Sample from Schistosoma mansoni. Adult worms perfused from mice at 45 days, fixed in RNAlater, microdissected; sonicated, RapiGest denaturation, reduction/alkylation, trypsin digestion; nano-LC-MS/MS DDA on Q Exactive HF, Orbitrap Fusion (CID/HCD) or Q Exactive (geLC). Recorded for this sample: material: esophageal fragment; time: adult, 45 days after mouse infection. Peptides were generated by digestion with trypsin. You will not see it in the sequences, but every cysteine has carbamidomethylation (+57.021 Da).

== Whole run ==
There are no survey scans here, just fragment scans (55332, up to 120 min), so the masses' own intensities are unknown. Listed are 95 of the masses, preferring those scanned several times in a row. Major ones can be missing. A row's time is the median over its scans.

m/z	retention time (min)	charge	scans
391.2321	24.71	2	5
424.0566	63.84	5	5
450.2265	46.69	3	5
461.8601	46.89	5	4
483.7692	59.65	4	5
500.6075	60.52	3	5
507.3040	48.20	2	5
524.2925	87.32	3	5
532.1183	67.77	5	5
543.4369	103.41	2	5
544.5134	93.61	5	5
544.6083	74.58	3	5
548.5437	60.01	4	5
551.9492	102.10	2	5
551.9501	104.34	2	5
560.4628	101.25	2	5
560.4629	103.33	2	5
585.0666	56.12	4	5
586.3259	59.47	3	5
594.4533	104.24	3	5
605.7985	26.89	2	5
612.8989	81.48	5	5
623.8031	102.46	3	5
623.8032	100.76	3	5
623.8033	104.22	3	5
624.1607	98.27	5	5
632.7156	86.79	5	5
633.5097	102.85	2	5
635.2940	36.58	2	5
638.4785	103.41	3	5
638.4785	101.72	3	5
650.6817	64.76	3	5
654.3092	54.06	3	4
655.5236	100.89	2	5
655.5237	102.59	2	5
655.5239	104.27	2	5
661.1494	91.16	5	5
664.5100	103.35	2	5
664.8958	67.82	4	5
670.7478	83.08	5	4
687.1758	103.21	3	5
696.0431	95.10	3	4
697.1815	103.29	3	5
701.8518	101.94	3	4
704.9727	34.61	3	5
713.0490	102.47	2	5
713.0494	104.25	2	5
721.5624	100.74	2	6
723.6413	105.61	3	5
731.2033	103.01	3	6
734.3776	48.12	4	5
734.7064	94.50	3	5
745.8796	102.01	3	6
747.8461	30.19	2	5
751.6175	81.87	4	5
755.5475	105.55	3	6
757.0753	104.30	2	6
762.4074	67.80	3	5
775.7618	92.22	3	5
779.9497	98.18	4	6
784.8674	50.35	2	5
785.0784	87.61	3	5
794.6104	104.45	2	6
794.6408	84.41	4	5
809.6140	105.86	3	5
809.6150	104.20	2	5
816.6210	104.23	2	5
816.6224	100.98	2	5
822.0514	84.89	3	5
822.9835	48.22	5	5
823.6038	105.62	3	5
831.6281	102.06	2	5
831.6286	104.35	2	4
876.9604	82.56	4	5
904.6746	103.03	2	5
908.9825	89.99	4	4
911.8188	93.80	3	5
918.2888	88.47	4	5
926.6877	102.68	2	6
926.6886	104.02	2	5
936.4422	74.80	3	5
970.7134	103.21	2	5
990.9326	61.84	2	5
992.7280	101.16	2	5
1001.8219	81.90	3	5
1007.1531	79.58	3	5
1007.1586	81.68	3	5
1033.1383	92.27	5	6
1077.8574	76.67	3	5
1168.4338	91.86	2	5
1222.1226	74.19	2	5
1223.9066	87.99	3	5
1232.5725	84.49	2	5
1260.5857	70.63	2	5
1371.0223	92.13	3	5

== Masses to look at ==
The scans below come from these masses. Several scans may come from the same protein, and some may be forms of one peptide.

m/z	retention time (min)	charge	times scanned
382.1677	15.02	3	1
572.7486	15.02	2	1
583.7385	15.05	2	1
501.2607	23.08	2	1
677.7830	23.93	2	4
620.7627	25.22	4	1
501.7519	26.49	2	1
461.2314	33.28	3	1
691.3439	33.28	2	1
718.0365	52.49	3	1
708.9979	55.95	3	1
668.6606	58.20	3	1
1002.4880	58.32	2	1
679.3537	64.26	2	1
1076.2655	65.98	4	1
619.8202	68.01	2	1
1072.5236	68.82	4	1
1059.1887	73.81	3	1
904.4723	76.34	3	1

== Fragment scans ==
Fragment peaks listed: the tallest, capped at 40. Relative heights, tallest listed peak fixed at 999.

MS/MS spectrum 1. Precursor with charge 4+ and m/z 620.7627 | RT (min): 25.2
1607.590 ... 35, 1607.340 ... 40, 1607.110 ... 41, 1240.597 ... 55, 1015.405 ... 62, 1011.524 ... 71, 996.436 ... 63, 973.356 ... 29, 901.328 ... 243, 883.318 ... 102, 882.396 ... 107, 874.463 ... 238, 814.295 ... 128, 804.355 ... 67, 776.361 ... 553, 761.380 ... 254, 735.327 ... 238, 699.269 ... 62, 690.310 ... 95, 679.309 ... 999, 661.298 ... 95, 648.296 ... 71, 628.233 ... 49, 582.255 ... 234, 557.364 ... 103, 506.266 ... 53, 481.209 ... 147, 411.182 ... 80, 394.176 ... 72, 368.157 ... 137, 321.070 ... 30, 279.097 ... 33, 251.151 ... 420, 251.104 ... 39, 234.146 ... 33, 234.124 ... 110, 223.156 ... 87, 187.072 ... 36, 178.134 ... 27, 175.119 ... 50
Peak assignments:
234.146 → y2+ +SK
394.176 → y3+ +C
481.209 → y4+ +S
582.255 → y5+ +T
679.309 → y6+ +P
776.361 → y7+ +P
251.151 → b2+ +LH
411.182 → b3+ +C
628.233 → b5+ +CG
699.269 → b6+ +A
814.295 → b7+ +D
901.328 → b8+ +S
661.298 → y6-H2O+
883.318 → b8-H2O+
223.156 → a2+
187.072 → AD internal
251.104 → DY-CO internal
279.097 → DY internal
321.070 → CC internal
690.310 → PKDYGE internal
Match: LHCCGADSPKDYGENPPTSCSK
Estimated probability: 0.99
Another precursor seems to contribute: SSANFSAEDASR/2 at m/z 621.27, with y1+ 175.119, y6+ 648.296, y7+ 735.327, y8+ 882.396, y9+ 996.436

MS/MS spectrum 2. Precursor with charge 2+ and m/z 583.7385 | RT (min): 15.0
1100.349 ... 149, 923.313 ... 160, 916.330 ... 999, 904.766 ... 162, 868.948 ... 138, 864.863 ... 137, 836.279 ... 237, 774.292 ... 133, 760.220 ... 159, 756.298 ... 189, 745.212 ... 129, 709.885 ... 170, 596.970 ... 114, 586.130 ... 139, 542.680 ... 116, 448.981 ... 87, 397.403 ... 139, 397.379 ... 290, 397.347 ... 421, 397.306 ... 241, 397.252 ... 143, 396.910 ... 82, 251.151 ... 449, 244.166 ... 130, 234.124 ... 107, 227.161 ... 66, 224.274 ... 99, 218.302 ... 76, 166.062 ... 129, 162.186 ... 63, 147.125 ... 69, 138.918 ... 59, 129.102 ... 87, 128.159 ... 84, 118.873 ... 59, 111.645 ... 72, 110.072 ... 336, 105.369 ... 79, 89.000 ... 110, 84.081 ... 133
Peak assignments:
244.166 → y2+ +PK
756.298 → y7+
916.330 → y8+ +C
251.151 → b2+ +LH
836.279 → b7+
923.313 → b8+ +S
129.102 → y1-H2O+
84.081 → immonium K-NH3
110.072 → immonium H
Match: LHCCGADSPK and a sodium ion in place of a proton (+21.982 Da), position not fixed by the fragments
Estimated probability: 0.40
Lower-ranked matches: other [0.60]

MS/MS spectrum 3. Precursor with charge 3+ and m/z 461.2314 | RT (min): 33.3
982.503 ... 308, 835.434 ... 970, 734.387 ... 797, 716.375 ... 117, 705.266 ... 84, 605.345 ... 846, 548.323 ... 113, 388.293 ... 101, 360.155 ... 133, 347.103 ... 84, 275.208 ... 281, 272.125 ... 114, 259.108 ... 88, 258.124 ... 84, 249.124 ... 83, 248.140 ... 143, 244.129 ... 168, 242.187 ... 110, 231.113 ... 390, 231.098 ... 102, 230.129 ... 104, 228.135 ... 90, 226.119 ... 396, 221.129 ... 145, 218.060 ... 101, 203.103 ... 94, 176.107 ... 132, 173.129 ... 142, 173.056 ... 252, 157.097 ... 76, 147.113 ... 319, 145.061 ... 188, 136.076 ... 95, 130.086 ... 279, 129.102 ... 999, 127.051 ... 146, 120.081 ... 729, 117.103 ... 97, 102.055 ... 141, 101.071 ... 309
Peak assignments:
147.113 → y1+ +K
275.208 → y2+ +K
388.293 → y3+ +I
548.323 → y4+ +C
605.345 → y5+ +G
734.387 → y6+ +E
835.434 → y7+ +T
982.503 → y8+ +F
173.056 → b2+ +DG
272.125 → b3+ +V
129.102 → y1-H2O+
130.086 → y1-NH3+
716.375 → y6-H2O+
145.061 → a2+
244.129 → a3+
157.097 → GV internal
203.103 → TE-CO internal
218.060 → GC internal
221.129 → FT-CO internal
228.135 → VQ internal
231.098 → TE internal
231.113 → FT-H2O internal
242.187 → IK internal
249.124 → FT internal
347.103 → EGC internal
101.071 → immonium Q
102.055 → immonium E
120.081 → immonium F
Match: DGVQFTEGCIKK
Estimated probability: 0.99

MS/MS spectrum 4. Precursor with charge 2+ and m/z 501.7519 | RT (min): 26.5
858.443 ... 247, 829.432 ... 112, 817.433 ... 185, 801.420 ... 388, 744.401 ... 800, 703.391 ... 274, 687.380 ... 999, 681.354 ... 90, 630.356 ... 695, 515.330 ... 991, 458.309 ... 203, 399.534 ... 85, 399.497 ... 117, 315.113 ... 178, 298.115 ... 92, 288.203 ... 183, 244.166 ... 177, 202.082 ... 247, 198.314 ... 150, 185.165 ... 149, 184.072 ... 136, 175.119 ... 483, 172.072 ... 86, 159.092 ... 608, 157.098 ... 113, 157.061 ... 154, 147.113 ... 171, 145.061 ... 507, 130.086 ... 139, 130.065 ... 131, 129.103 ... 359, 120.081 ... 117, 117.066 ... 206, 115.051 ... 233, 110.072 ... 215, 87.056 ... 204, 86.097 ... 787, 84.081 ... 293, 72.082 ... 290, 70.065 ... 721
Peak assignments:
175.119 → y1+ +R
288.203 → y2+ +I
458.309 → y4+ +GL
515.330 → y5+ +G
630.356 → y6+ +N[Deamidated]
687.380 → y7+ +G
744.401 → y8+ +G
801.420 → y9+ +G
858.443 → y10+ +G
145.061 → b2+ +SG
202.082 → b3+ +G
184.072 → b3-H2O+
298.115 → b5-H2O+
117.066 → a2+
87.056 → GG-CO internal
115.051 → GG internal
172.072 → GGG internal
86.097 → immonium L/I
Match: SGGGGGN[Deamidated]GGLIR
Estimated probability: 0.99

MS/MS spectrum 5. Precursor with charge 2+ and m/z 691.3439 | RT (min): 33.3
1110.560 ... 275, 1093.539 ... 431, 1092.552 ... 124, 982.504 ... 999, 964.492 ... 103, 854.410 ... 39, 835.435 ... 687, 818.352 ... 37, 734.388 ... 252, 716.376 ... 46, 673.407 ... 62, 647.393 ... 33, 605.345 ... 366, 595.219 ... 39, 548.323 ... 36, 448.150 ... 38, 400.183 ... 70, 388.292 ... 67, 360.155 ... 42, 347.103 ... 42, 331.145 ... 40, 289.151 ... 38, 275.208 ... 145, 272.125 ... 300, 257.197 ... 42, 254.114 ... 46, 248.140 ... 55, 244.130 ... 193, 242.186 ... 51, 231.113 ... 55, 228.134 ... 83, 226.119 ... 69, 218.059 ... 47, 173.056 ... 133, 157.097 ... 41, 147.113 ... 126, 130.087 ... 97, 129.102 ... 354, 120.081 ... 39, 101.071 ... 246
The same neutral mass as scan 3, at another charge and at about the same time. Recurring here: scan 3's y1+, y2+, y3+, y4+, y5+, y6+, y7+ and y8+.
Peak assignments:
147.113 → y1+ +K
275.208 → y2+ +K
388.292 → y3+ +I
548.323 → y4+ +C
605.345 → y5+ +G
734.388 → y6+ +E
835.435 → y7+ +T
982.504 → y8+ +F
1110.560 → y9+ +Q
173.056 → b2+ +DG
272.125 → b3+ +V
400.183 → b4+ +Q
129.102 → y1-H2O+
130.087 → y1-NH3+
257.197 → y2-H2O+
716.376 → y6-H2O+
964.492 → y8-H2O+
1092.552 → y9-H2O+
1093.539 → y9-NH3+
254.114 → b3-H2O+
244.130 → a3+
157.097 → GV internal
218.059 → GC internal
228.134 → VQ internal
242.186 → IK internal
331.145 → GCI internal
347.103 → EGC internal
448.150 → TEGC internal
101.071 → immonium Q
120.081 → immonium F
Match: DGVQFTEGCIKK
Estimated probability: 0.99

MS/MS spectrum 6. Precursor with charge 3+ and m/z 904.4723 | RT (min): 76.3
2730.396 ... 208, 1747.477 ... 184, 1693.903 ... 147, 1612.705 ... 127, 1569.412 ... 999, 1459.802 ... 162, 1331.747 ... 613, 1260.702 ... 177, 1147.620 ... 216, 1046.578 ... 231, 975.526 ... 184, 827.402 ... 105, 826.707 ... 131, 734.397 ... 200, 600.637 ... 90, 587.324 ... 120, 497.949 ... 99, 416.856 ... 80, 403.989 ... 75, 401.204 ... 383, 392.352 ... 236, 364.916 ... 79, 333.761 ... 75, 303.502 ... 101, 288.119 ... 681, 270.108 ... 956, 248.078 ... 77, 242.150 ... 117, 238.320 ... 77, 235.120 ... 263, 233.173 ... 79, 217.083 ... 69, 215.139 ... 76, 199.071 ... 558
Peak assignments:
587.324 → y5+
734.397 → y6+ +F
975.526 → y8+ +LQ
1046.578 → y9+ +A
1147.620 → y10+ +T
1260.702 → y11+ +L
1331.747 → y12+ +A
1459.802 → y13+ +Q
1693.903 → y15+ +PH
217.083 → b2+ +DT
288.119 → b3+ +A
401.204 → b4+ +L
199.071 → b2-H2O+
270.108 → b3-H2O+
215.139 → LT internal
235.120 → PH internal
242.150 → IQ internal
Match: DTALIQFNDPHQALTALQFLNGQR
Estimated probability: 0.99

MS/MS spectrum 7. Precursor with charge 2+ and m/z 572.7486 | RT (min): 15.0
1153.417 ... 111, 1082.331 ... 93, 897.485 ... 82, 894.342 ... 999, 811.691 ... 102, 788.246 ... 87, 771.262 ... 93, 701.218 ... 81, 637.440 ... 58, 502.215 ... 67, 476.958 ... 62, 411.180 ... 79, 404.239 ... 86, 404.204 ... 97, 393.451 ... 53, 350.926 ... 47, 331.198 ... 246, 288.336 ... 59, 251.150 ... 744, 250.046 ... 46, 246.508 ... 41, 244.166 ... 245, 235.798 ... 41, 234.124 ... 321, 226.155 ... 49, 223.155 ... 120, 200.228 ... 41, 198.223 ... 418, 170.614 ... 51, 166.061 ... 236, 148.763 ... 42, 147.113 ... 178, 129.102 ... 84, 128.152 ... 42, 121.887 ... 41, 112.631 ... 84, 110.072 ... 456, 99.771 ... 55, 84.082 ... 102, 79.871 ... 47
Peak assignments:
147.113 → y1+ +K
244.166 → y2+ +P
331.198 → y3+ +S
894.342 → y8+
251.150 → b2+ +LH
411.180 → b3+ +C
129.102 → y1-H2O+
226.155 → y2-H2O+
223.155 → a2+
84.082 → immonium K-NH3
110.072 → immonium H
Match: LHCCGADSPK
Estimated probability: 0.99

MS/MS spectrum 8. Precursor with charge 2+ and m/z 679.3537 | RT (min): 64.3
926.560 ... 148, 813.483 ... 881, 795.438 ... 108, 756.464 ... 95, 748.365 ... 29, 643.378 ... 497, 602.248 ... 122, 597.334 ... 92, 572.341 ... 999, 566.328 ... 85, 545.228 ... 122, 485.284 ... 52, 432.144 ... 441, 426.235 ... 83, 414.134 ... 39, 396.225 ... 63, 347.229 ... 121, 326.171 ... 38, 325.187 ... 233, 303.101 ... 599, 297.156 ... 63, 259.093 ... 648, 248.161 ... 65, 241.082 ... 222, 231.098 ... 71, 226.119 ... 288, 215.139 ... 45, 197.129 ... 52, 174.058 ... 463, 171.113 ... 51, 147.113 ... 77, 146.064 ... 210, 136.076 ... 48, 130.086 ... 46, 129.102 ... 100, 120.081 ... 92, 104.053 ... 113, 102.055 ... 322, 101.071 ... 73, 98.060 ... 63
Peak assignments:
147.113 → y1+ +K
248.161 → y2+ +T
347.229 → y3+ +V
572.341 → y5+ +PQ
643.378 → y6+ +A
756.464 → y7+ +L
813.483 → y8+ +G
926.560 → y9+ +I
174.058 → b1+ +[Acetyl]-M
303.101 → b2+ +E
432.144 → b3+ +E
545.228 → b4+ +I
602.248 → b5+ +G
129.102 → y1-H2O+
130.086 → y1-NH3+
414.134 → b3-H2O+
146.064 → a1+
171.113 → IG internal
226.119 → PQ internal
231.098 → EE-CO internal
241.082 → EE-H2O internal
259.093 → EE internal
297.156 → APQ internal
325.187 → PQV internal
396.225 → APQV internal
426.235 → PQVT internal
101.071 → immonium Q
102.055 → immonium E
104.053 → immonium M
Match: [Acetyl]-MEEIGLAPQVTK
Estimated probability: 0.99

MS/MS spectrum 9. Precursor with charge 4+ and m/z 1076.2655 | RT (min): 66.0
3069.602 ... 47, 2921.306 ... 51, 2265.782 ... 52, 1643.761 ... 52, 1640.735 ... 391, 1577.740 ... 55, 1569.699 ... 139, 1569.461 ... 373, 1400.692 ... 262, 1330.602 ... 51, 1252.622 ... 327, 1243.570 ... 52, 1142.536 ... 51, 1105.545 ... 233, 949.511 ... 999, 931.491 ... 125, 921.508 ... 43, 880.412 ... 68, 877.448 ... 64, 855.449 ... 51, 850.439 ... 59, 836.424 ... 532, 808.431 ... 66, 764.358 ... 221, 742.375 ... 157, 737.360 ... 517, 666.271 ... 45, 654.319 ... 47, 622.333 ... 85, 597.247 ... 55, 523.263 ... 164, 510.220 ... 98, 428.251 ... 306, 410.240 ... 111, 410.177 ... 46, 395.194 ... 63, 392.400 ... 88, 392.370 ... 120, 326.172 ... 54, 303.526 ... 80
Peak assignments:
764.358 → y7+
877.448 → y8+ +I
1640.735 → y15+
410.177 → b4+
523.263 → b5+ +L
622.333 → b6+ +V
737.360 → b7+ +D
836.424 → b8+ +V
949.511 → b9+ +L
1142.536 → b32+++
931.491 → b9-H2O+
808.431 → a8+
395.194 → PPEA internal
510.220 → PPEAD internal
597.247 → PPEADS internal
Match: HSNALVDVLPPEADSSITMLQADEKPDVSYSDIGGM[Oxidation]DIQK
Estimated probability: 0.60
Lower-ranked matches: other [0.40]

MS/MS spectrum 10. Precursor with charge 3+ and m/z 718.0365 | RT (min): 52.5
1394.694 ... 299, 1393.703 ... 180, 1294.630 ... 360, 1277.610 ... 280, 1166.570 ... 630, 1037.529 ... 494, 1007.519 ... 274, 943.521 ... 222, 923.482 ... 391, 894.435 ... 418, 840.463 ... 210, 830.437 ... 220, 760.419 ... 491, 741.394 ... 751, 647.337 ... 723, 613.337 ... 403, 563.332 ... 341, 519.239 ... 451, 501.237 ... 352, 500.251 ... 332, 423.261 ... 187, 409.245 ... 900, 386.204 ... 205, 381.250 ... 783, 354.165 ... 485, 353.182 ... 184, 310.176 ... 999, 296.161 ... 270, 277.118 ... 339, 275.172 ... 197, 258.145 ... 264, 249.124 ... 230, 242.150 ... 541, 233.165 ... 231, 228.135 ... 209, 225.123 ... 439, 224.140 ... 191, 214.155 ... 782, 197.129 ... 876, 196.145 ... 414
Peak assignments:
275.172 → y2+ +QK
519.239 → y4+ +DE
647.337 → y5+ +K
760.419 → y6+ +I
923.482 → y7+ +Y
1037.529 → y8+ +N
1166.570 → y9+ +E
1294.630 → y10+ +Q
1393.703 → y11+ +V
242.150 → b2+ +QI
258.145 → y2-NH3+
386.204 → y3-H2O+
1277.610 → y10-NH3+
224.140 → b2-H2O+
225.123 → b2-NH3+
353.182 → b3-H2O+
354.165 → b3-NH3+
500.251 → b4-H2O+
501.237 → b4-NH3+
613.337 → b5-H2O+
741.394 → b6-H2O+
840.463 → b7-H2O+
214.155 → a2+
228.135 → QV internal
249.124 → EF-CO internal
277.118 → EF internal
Match: QIEFIQVQENYIKDEQK
Estimated probability: 0.99

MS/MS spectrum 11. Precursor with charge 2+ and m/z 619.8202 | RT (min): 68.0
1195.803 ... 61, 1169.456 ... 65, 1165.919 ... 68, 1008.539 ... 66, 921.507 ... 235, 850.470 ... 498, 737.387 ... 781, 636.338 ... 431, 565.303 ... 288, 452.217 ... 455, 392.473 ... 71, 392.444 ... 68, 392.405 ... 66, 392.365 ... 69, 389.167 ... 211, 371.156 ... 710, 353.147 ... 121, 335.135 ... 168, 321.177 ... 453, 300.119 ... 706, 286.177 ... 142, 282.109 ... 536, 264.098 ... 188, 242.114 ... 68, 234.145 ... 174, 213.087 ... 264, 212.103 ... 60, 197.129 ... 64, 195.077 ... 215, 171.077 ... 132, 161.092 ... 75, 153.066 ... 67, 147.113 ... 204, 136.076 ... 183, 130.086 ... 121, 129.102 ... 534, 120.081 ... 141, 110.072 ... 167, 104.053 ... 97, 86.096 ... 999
Peak assignments:
147.113 → y1+ +K
234.145 → y2+ +S
321.177 → y3+ +S
452.217 → y4+ +M
565.303 → y5+ +L
636.338 → y6+ +A
737.387 → y7+ +T
850.470 → y8+ +L
921.507 → y9+ +A
1008.539 → y10+ +S
389.167 → b4+
129.102 → y1-H2O+
130.086 → y1-NH3+
213.087 → b2-H2O+
300.119 → b3-H2O+
371.156 → b4-H2O+
286.177 → ALT internal
86.096 → immonium L/I
104.053 → immonium M
Match: [Acetyl]-STSALTALMSSK
Estimated probability: 0.99

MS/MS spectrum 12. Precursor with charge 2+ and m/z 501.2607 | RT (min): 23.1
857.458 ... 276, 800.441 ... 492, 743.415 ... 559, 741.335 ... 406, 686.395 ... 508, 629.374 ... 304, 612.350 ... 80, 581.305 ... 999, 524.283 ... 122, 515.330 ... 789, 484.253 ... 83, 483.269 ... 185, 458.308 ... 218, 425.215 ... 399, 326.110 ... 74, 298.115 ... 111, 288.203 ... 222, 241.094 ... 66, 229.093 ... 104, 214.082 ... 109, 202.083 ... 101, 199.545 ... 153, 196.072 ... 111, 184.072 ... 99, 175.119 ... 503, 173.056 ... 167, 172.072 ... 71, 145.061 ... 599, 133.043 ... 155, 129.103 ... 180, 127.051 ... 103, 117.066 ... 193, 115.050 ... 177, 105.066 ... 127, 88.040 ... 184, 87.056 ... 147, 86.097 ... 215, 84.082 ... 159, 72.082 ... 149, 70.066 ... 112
Relative to scan 4, the neutral mass is about 0.98 Da lighter. Shared peaks include that scan's b2+, b3+, y1+, y2+, y4+ and y5+. Moved by the same mass: scan 4's y6+ to 629.374, y7+ to 686.395, y8+ to 743.415, y9+ to 800.441, y10+ to 857.458.
Peak assignments:
175.119 → y1+ +R
288.203 → y2+ +I
458.308 → y4+ +GL
515.330 → y5+ +G
629.374 → y6+ +N
686.395 → y7+ +G
743.415 → y8+ +G
800.441 → y9+ +G
857.458 → y10+ +G
145.061 → b2+ +SG
202.083 → b3+ +G
612.350 → y6-NH3+
127.051 → b2-H2O+
184.072 → b3-H2O+
241.094 → b4-H2O+
298.115 → b5-H2O+
117.066 → a2+
115.050 → GG internal
172.072 → GN internal
229.093 → GGN internal
86.097 → immonium L/I
87.056 → immonium N
Match: SGGGGGNGGLIR
Estimated probability: 0.99
Another precursor seems to contribute: DGSCGVSYR/2 at m/z 500.71, with b2+ 173.056, y3+ 425.215, y4+ 524.283, y5+ 581.305, y6+ 741.335

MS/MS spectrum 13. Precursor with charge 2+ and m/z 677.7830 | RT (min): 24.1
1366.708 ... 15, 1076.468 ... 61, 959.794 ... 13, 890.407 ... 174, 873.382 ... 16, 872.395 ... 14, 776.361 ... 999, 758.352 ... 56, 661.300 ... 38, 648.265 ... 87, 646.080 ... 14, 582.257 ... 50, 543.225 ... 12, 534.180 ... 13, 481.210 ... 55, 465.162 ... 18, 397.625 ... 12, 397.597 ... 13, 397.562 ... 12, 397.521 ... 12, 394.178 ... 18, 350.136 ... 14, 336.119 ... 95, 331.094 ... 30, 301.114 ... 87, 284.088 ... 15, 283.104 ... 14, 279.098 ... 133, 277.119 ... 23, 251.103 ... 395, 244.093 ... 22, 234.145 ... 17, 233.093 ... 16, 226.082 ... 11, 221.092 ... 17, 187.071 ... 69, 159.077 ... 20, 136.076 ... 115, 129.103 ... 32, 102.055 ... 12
Against scan 1, the neutral mass is about 1125.47 Da lighter. Recurring here: that scan's y2+, y3+, y4+, y5+ and y7+.
Peak assignments:
234.145 → y2+ +SK
394.178 → y3+ +C
481.210 → y4+ +S
582.257 → y5+ +T
776.361 → y7+ +PP
890.407 → y8+ +N
1076.468 → y10+ +GE
279.098 → b2+ +DY
336.119 → b3+ +G
465.162 → b4+ +E
129.103 → y1-H2O+
661.300 → y6-H2O+
758.352 → y7-H2O+
872.395 → y8-H2O+
873.382 → y8-NH3+
251.103 → a2+
159.077 → GE-CO internal
187.071 → GE internal
221.092 → YG internal
226.082 → EN-H2O internal
244.093 → EN internal
283.104 → GEN-H2O internal
301.114 → GEN internal
350.136 → YGE internal
543.225 → PPTSC internal
102.055 → immonium E
136.076 → immonium Y
Match: DYGENPPTSCSK
Estimated probability: 0.99

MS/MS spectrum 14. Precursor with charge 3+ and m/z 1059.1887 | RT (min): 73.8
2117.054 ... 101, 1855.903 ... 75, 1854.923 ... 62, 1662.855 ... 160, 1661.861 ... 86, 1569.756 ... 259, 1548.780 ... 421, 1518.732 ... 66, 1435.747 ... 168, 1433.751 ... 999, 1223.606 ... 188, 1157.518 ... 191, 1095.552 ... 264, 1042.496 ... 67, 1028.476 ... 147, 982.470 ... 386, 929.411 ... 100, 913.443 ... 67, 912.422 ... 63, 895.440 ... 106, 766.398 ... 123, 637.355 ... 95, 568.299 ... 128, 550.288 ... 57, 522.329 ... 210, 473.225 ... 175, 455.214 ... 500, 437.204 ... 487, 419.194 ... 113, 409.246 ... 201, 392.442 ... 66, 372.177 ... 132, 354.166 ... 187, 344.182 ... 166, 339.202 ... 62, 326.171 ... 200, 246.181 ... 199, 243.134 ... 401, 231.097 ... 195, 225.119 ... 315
Peak assignments:
246.181 → y2+ +VK
409.246 → y3+ +Y
522.329 → y4+ +L
637.355 → y5+ +D
766.398 → y6+ +E
895.440 → y7+ +E
982.470 → y8+ +S
1095.552 → y9+ +L
1223.606 → y10+ +Q
1433.751 → y12+ +PL
1548.780 → y13+ +D
1661.861 → y14+ +I
2117.054 → y18+
243.134 → b2+ +EL
372.177 → b3+ +E
473.225 → b4+ +T
354.166 → b3-H2O+
455.214 → b4-H2O+
568.299 → b5-H2O+
344.182 → a3+
231.097 → ET internal
326.171 → IDP internal
339.202 → PLQ internal
1662.855 → y14+ isotope
Match: ELETIESSGINFGHIDPLQLSEEDLYVK
Estimated probability: 0.90

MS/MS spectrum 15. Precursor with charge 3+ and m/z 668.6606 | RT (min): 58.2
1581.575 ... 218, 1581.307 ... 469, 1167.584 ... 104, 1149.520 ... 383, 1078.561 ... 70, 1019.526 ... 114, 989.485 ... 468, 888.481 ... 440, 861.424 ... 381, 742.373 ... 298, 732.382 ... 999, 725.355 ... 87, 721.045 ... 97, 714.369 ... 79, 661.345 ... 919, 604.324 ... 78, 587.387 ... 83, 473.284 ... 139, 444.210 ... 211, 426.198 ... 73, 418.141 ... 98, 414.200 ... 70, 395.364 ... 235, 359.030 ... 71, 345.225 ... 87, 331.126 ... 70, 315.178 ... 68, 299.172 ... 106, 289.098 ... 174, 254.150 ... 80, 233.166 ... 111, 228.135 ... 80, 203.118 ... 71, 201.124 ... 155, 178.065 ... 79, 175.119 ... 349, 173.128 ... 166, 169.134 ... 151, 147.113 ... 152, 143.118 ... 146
Peak assignments:
175.119 → y1+ +R
345.225 → y3+ +AV
473.284 → y4+ +Q
604.324 → y5+ +M
661.345 → y6+ +G
732.382 → y7+ +A
861.424 → y8+ +E
989.485 → y9+ +Q
1149.520 → y10+ +C
201.124 → b2+ +IS
444.210 → b5+ +GAD
742.373 → b8+ +INA
426.198 → b5-H2O+
725.355 → b8-NH3+
173.128 → a2+
228.135 → IN internal
289.098 → CQ internal
299.172 → INA internal
331.126 → SGAD internal
414.200 → ADIN internal
418.141 → CQE internal
Match: ISGADINAICQEAGMQAVR
Estimated probability: 0.99

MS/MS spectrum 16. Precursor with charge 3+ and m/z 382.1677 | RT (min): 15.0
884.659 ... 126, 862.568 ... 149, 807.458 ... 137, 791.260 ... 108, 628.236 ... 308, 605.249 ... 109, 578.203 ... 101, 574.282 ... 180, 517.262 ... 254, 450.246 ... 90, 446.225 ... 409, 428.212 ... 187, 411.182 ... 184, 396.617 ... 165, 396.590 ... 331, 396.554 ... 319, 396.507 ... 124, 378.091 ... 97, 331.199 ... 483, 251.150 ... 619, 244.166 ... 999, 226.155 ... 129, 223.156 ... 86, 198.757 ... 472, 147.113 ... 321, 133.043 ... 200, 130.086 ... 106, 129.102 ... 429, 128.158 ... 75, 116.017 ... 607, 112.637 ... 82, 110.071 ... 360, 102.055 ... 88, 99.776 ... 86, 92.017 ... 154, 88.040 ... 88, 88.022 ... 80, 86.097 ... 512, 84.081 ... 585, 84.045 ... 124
Same neutral mass as scan 7, at another charge and at about the same time. The peaks in common include that scan's b2+, b3+, y1+, y2+ and y3+.
Peak assignments:
147.113 → y1+ +K
244.166 → y2+ +P
331.199 → y3+ +S
446.225 → y4+ +D
517.262 → y5+ +A
574.282 → y6+ +G
251.150 → b2+ +LH
411.182 → b3+ +C
628.236 → b5+ +CG
129.102 → y1-H2O+
130.086 → y1-NH3+
226.155 → y2-H2O+
428.212 → y4-H2O+
223.156 → a2+
378.091 → CCG internal
84.081 → immonium K-NH3
86.097 → immonium L/I
88.040 → immonium D
110.071 → immonium H
133.043 → immonium C(cam)
Match: LHCCGADSPK
Estimated probability: 0.99

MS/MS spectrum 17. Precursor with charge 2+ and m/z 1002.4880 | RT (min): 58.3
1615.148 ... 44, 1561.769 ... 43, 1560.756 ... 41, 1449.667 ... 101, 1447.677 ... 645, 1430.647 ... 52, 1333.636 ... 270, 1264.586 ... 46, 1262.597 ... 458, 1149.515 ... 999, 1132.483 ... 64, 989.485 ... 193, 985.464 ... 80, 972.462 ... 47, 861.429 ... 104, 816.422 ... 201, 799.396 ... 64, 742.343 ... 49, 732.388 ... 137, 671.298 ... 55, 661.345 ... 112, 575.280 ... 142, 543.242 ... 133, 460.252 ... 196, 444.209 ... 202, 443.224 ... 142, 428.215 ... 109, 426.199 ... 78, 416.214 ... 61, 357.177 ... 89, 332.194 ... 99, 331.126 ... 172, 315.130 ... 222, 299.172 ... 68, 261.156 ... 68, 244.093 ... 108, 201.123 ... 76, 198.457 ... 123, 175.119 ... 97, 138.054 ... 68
The same neutral mass as scan 15, at another charge and at about the same time. The peaks in common include scan 15's b2+, b5+, y1+, y6+, y7+, y8+, y9+ and y10+.
Peak assignments:
175.119 → y1+ +R
661.345 → y6+
732.388 → y7+ +A
861.429 → y8+ +E
989.485 → y9+ +Q
1149.515 → y10+ +C
1262.597 → y11+ +I
1333.636 → y12+ +A
1447.677 → y13+ +N
1560.756 → y14+ +I
201.123 → b2+ +IS
444.209 → b5+ +GAD
972.462 → y9-NH3+
1132.483 → y10-NH3+
1430.647 → y13-NH3+
426.199 → b5-H2O+
416.214 → a5+
244.093 → GAD internal
299.172 → INA internal
331.126 → SGAD internal
357.177 → GADI internal
1561.769 → y14+ isotope
Match: ISGADINAICQEAGMQAVR
Estimated probability: 0.99

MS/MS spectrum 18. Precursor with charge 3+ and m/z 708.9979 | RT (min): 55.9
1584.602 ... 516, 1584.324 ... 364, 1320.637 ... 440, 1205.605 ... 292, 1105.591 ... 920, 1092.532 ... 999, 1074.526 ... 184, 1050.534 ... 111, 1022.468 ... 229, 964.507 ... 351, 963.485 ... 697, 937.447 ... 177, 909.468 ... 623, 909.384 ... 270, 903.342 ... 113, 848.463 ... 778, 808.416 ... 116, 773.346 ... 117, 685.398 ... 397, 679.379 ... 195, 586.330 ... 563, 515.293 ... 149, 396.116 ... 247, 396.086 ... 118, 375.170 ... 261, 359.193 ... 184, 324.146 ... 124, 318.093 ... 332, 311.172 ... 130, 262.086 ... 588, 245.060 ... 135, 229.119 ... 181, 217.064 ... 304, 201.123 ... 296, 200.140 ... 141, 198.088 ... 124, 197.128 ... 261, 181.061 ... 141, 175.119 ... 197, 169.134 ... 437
Peak assignments:
359.193 → y3+ +PDK
515.293 → y4+ +R
586.330 → y5+ +A
685.398 → y6+ +V
848.463 → y7+ +Y
963.485 → y8+ +D
1092.532 → y9+ +E
1205.605 → y10+ +L
1320.637 → y11+ +D
262.086 → b2+ +M[Oxidation]N
375.170 → b3+ +L
1074.526 → y9-H2O+
198.088 → b2-CH4SO+
245.060 → b2-NH3+
311.172 → b3-CH4SO+
903.342 → b8-NH3+
201.123 → LS internal
229.119 → DI internal
318.093 → SDD internal
Match: M[Oxidation]NLSDDIDLEDYVARPDK
Estimated probability: 0.99
Another precursor seems to contribute: WHAPSDTGGLPVTEYVIER/3 at m/z 709.69, with y1+ 175.119, b2+ 324.146, y5+ 679.379, y6+ 808.416, b9+ 909.384, y7+ 909.468, b10+ 1022.468, y9+ 1105.591

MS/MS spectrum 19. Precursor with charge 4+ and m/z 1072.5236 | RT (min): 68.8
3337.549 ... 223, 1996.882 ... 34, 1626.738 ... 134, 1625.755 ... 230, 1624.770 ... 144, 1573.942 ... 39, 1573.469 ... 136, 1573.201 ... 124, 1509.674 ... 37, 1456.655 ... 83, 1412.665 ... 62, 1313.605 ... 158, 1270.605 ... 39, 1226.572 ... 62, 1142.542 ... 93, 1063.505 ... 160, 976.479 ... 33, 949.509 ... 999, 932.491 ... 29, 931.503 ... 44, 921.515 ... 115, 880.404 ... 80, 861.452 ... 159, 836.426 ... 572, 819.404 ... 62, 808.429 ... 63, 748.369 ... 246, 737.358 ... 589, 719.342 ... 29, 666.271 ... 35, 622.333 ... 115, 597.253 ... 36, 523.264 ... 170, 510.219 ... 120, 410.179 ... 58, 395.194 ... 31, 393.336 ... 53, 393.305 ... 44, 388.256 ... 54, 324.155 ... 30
Peak assignments:
388.256 → y3+ +IQK
748.369 → y7+
861.452 → y8+ +I
976.479 → y9+ +D
1063.505 → y10+ +S
1226.572 → y11+ +Y
1313.605 → y12+ +S
1412.665 → y13+ +V
3337.549 → y31+
410.179 → b4+
523.264 → b5+ +L
622.333 → b6+ +V
737.358 → b7+ +D
836.426 → b8+ +V
949.509 → b9+ +L
1142.542 → b32+++
719.342 → b7-H2O+
819.404 → b8-NH3+
931.503 → b9-H2O+
932.491 → b9-NH3+
808.429 → a8+
921.515 → a9+
324.155 → PPE internal
395.194 → PPEA internal
510.219 → PPEAD internal
597.253 → PPEADS internal
Match: HSNALVDVLPPEADSSITMLQADEKPDVSYSDIGGMDIQK with an M+1 precursor
Estimated probability: 0.90

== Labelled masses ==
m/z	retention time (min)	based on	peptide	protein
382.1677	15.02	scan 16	LHCCGADSPK	Tetraspanin (Q8ITD7)
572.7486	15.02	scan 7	LHCCGADSPK	Tetraspanin (Q8ITD7)
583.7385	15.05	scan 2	LHCCGADSPK, carrying a sodium ion in place of a proton (+21.982 Da) at an undetermined site (only a guess)	Tetraspanin (Q8ITD7), if the peptide is right
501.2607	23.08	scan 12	SGGGGGNGGLIR	Uncharacterized protein (A0A3Q0KQX7)
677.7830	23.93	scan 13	DYGENPPTSCSK	Tetraspanin (Q8ITD7)
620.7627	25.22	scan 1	LHCCGADSPKDYGENPPTSCSK	Tetraspanin (Q8ITD7)
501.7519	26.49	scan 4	SGGGGGN[Deamidated]GGLIR	Uncharacterized protein (A0A3Q0KQX7)
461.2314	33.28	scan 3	DGVQFTEGCIKK	Tetraspanin (Q8ITD7)
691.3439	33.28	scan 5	DGVQFTEGCIKK	Tetraspanin (Q8ITD7)
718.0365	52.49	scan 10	QIEFIQVQENYIKDEQK	26S proteasome regulatory subunit 6B (G4V9B5)
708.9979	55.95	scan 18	M[Oxidation]NLSDDIDLEDYVARPDK	26S proteasome regulatory subunit 6B (G4V9B5)
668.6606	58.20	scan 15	ISGADINAICQEAGMQAVR	26S proteasome regulatory subunit 6B (G4V9B5)
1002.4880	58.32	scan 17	ISGADINAICQEAGMQAVR	26S proteasome regulatory subunit 6B (G4V9B5)
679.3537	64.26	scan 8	[Acetyl]-MEEIGLAPQVTK	26S proteasome regulatory subunit 6B (G4V9B5)
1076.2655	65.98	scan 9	HSNALVDVLPPEADSSITMLQADEKPDVSYSDIGGM[Oxidation]DIQK (uncertain)	26S proteasome regulatory subunit 6B (G4V9B5), if the peptide is right
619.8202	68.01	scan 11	[Acetyl]-STSALTALMSSK	Putative polypyrimidine tract binding protein (A0A3Q0KEH4)
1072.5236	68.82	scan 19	HSNALVDVLPPEADSSITMLQADEKPDVSYSDIGGMDIQK with an M+1 precursor	26S proteasome regulatory subunit 6B (G4V9B5)
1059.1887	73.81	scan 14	ELETIESSGINFGHIDPLQLSEEDLYVK	26S proteasome regulatory subunit 6B (G4V9B5)
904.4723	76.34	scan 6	DTALIQFNDPHQALTALQFLNGQR	Putative polypyrimidine tract binding protein (A0A3Q0KEH4)

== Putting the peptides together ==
- Scans 1, 3, 5, 7, 13 and 16: 4 peptides of Tetraspanin (Q8ITD7). These scans cover residues 143-176 of its 239 residues. Scan 2 may belong here too.
- Scans 6 and 11: 2 peptides of Putative polypyrimidine tract binding protein (A0A3Q0KEH4). These scans cover residues 2-13 and 466-489 of its 620 residues.
- Scans 8, 10, 14, 15, 17, 18 and 19: 6 peptides of 26S proteasome regulatory subunit 6B (G4V9B5). These scans cover residues 1-40, 47-63, 132-171 and 349-385 of its 415 residues. Scan 9 may belong here too.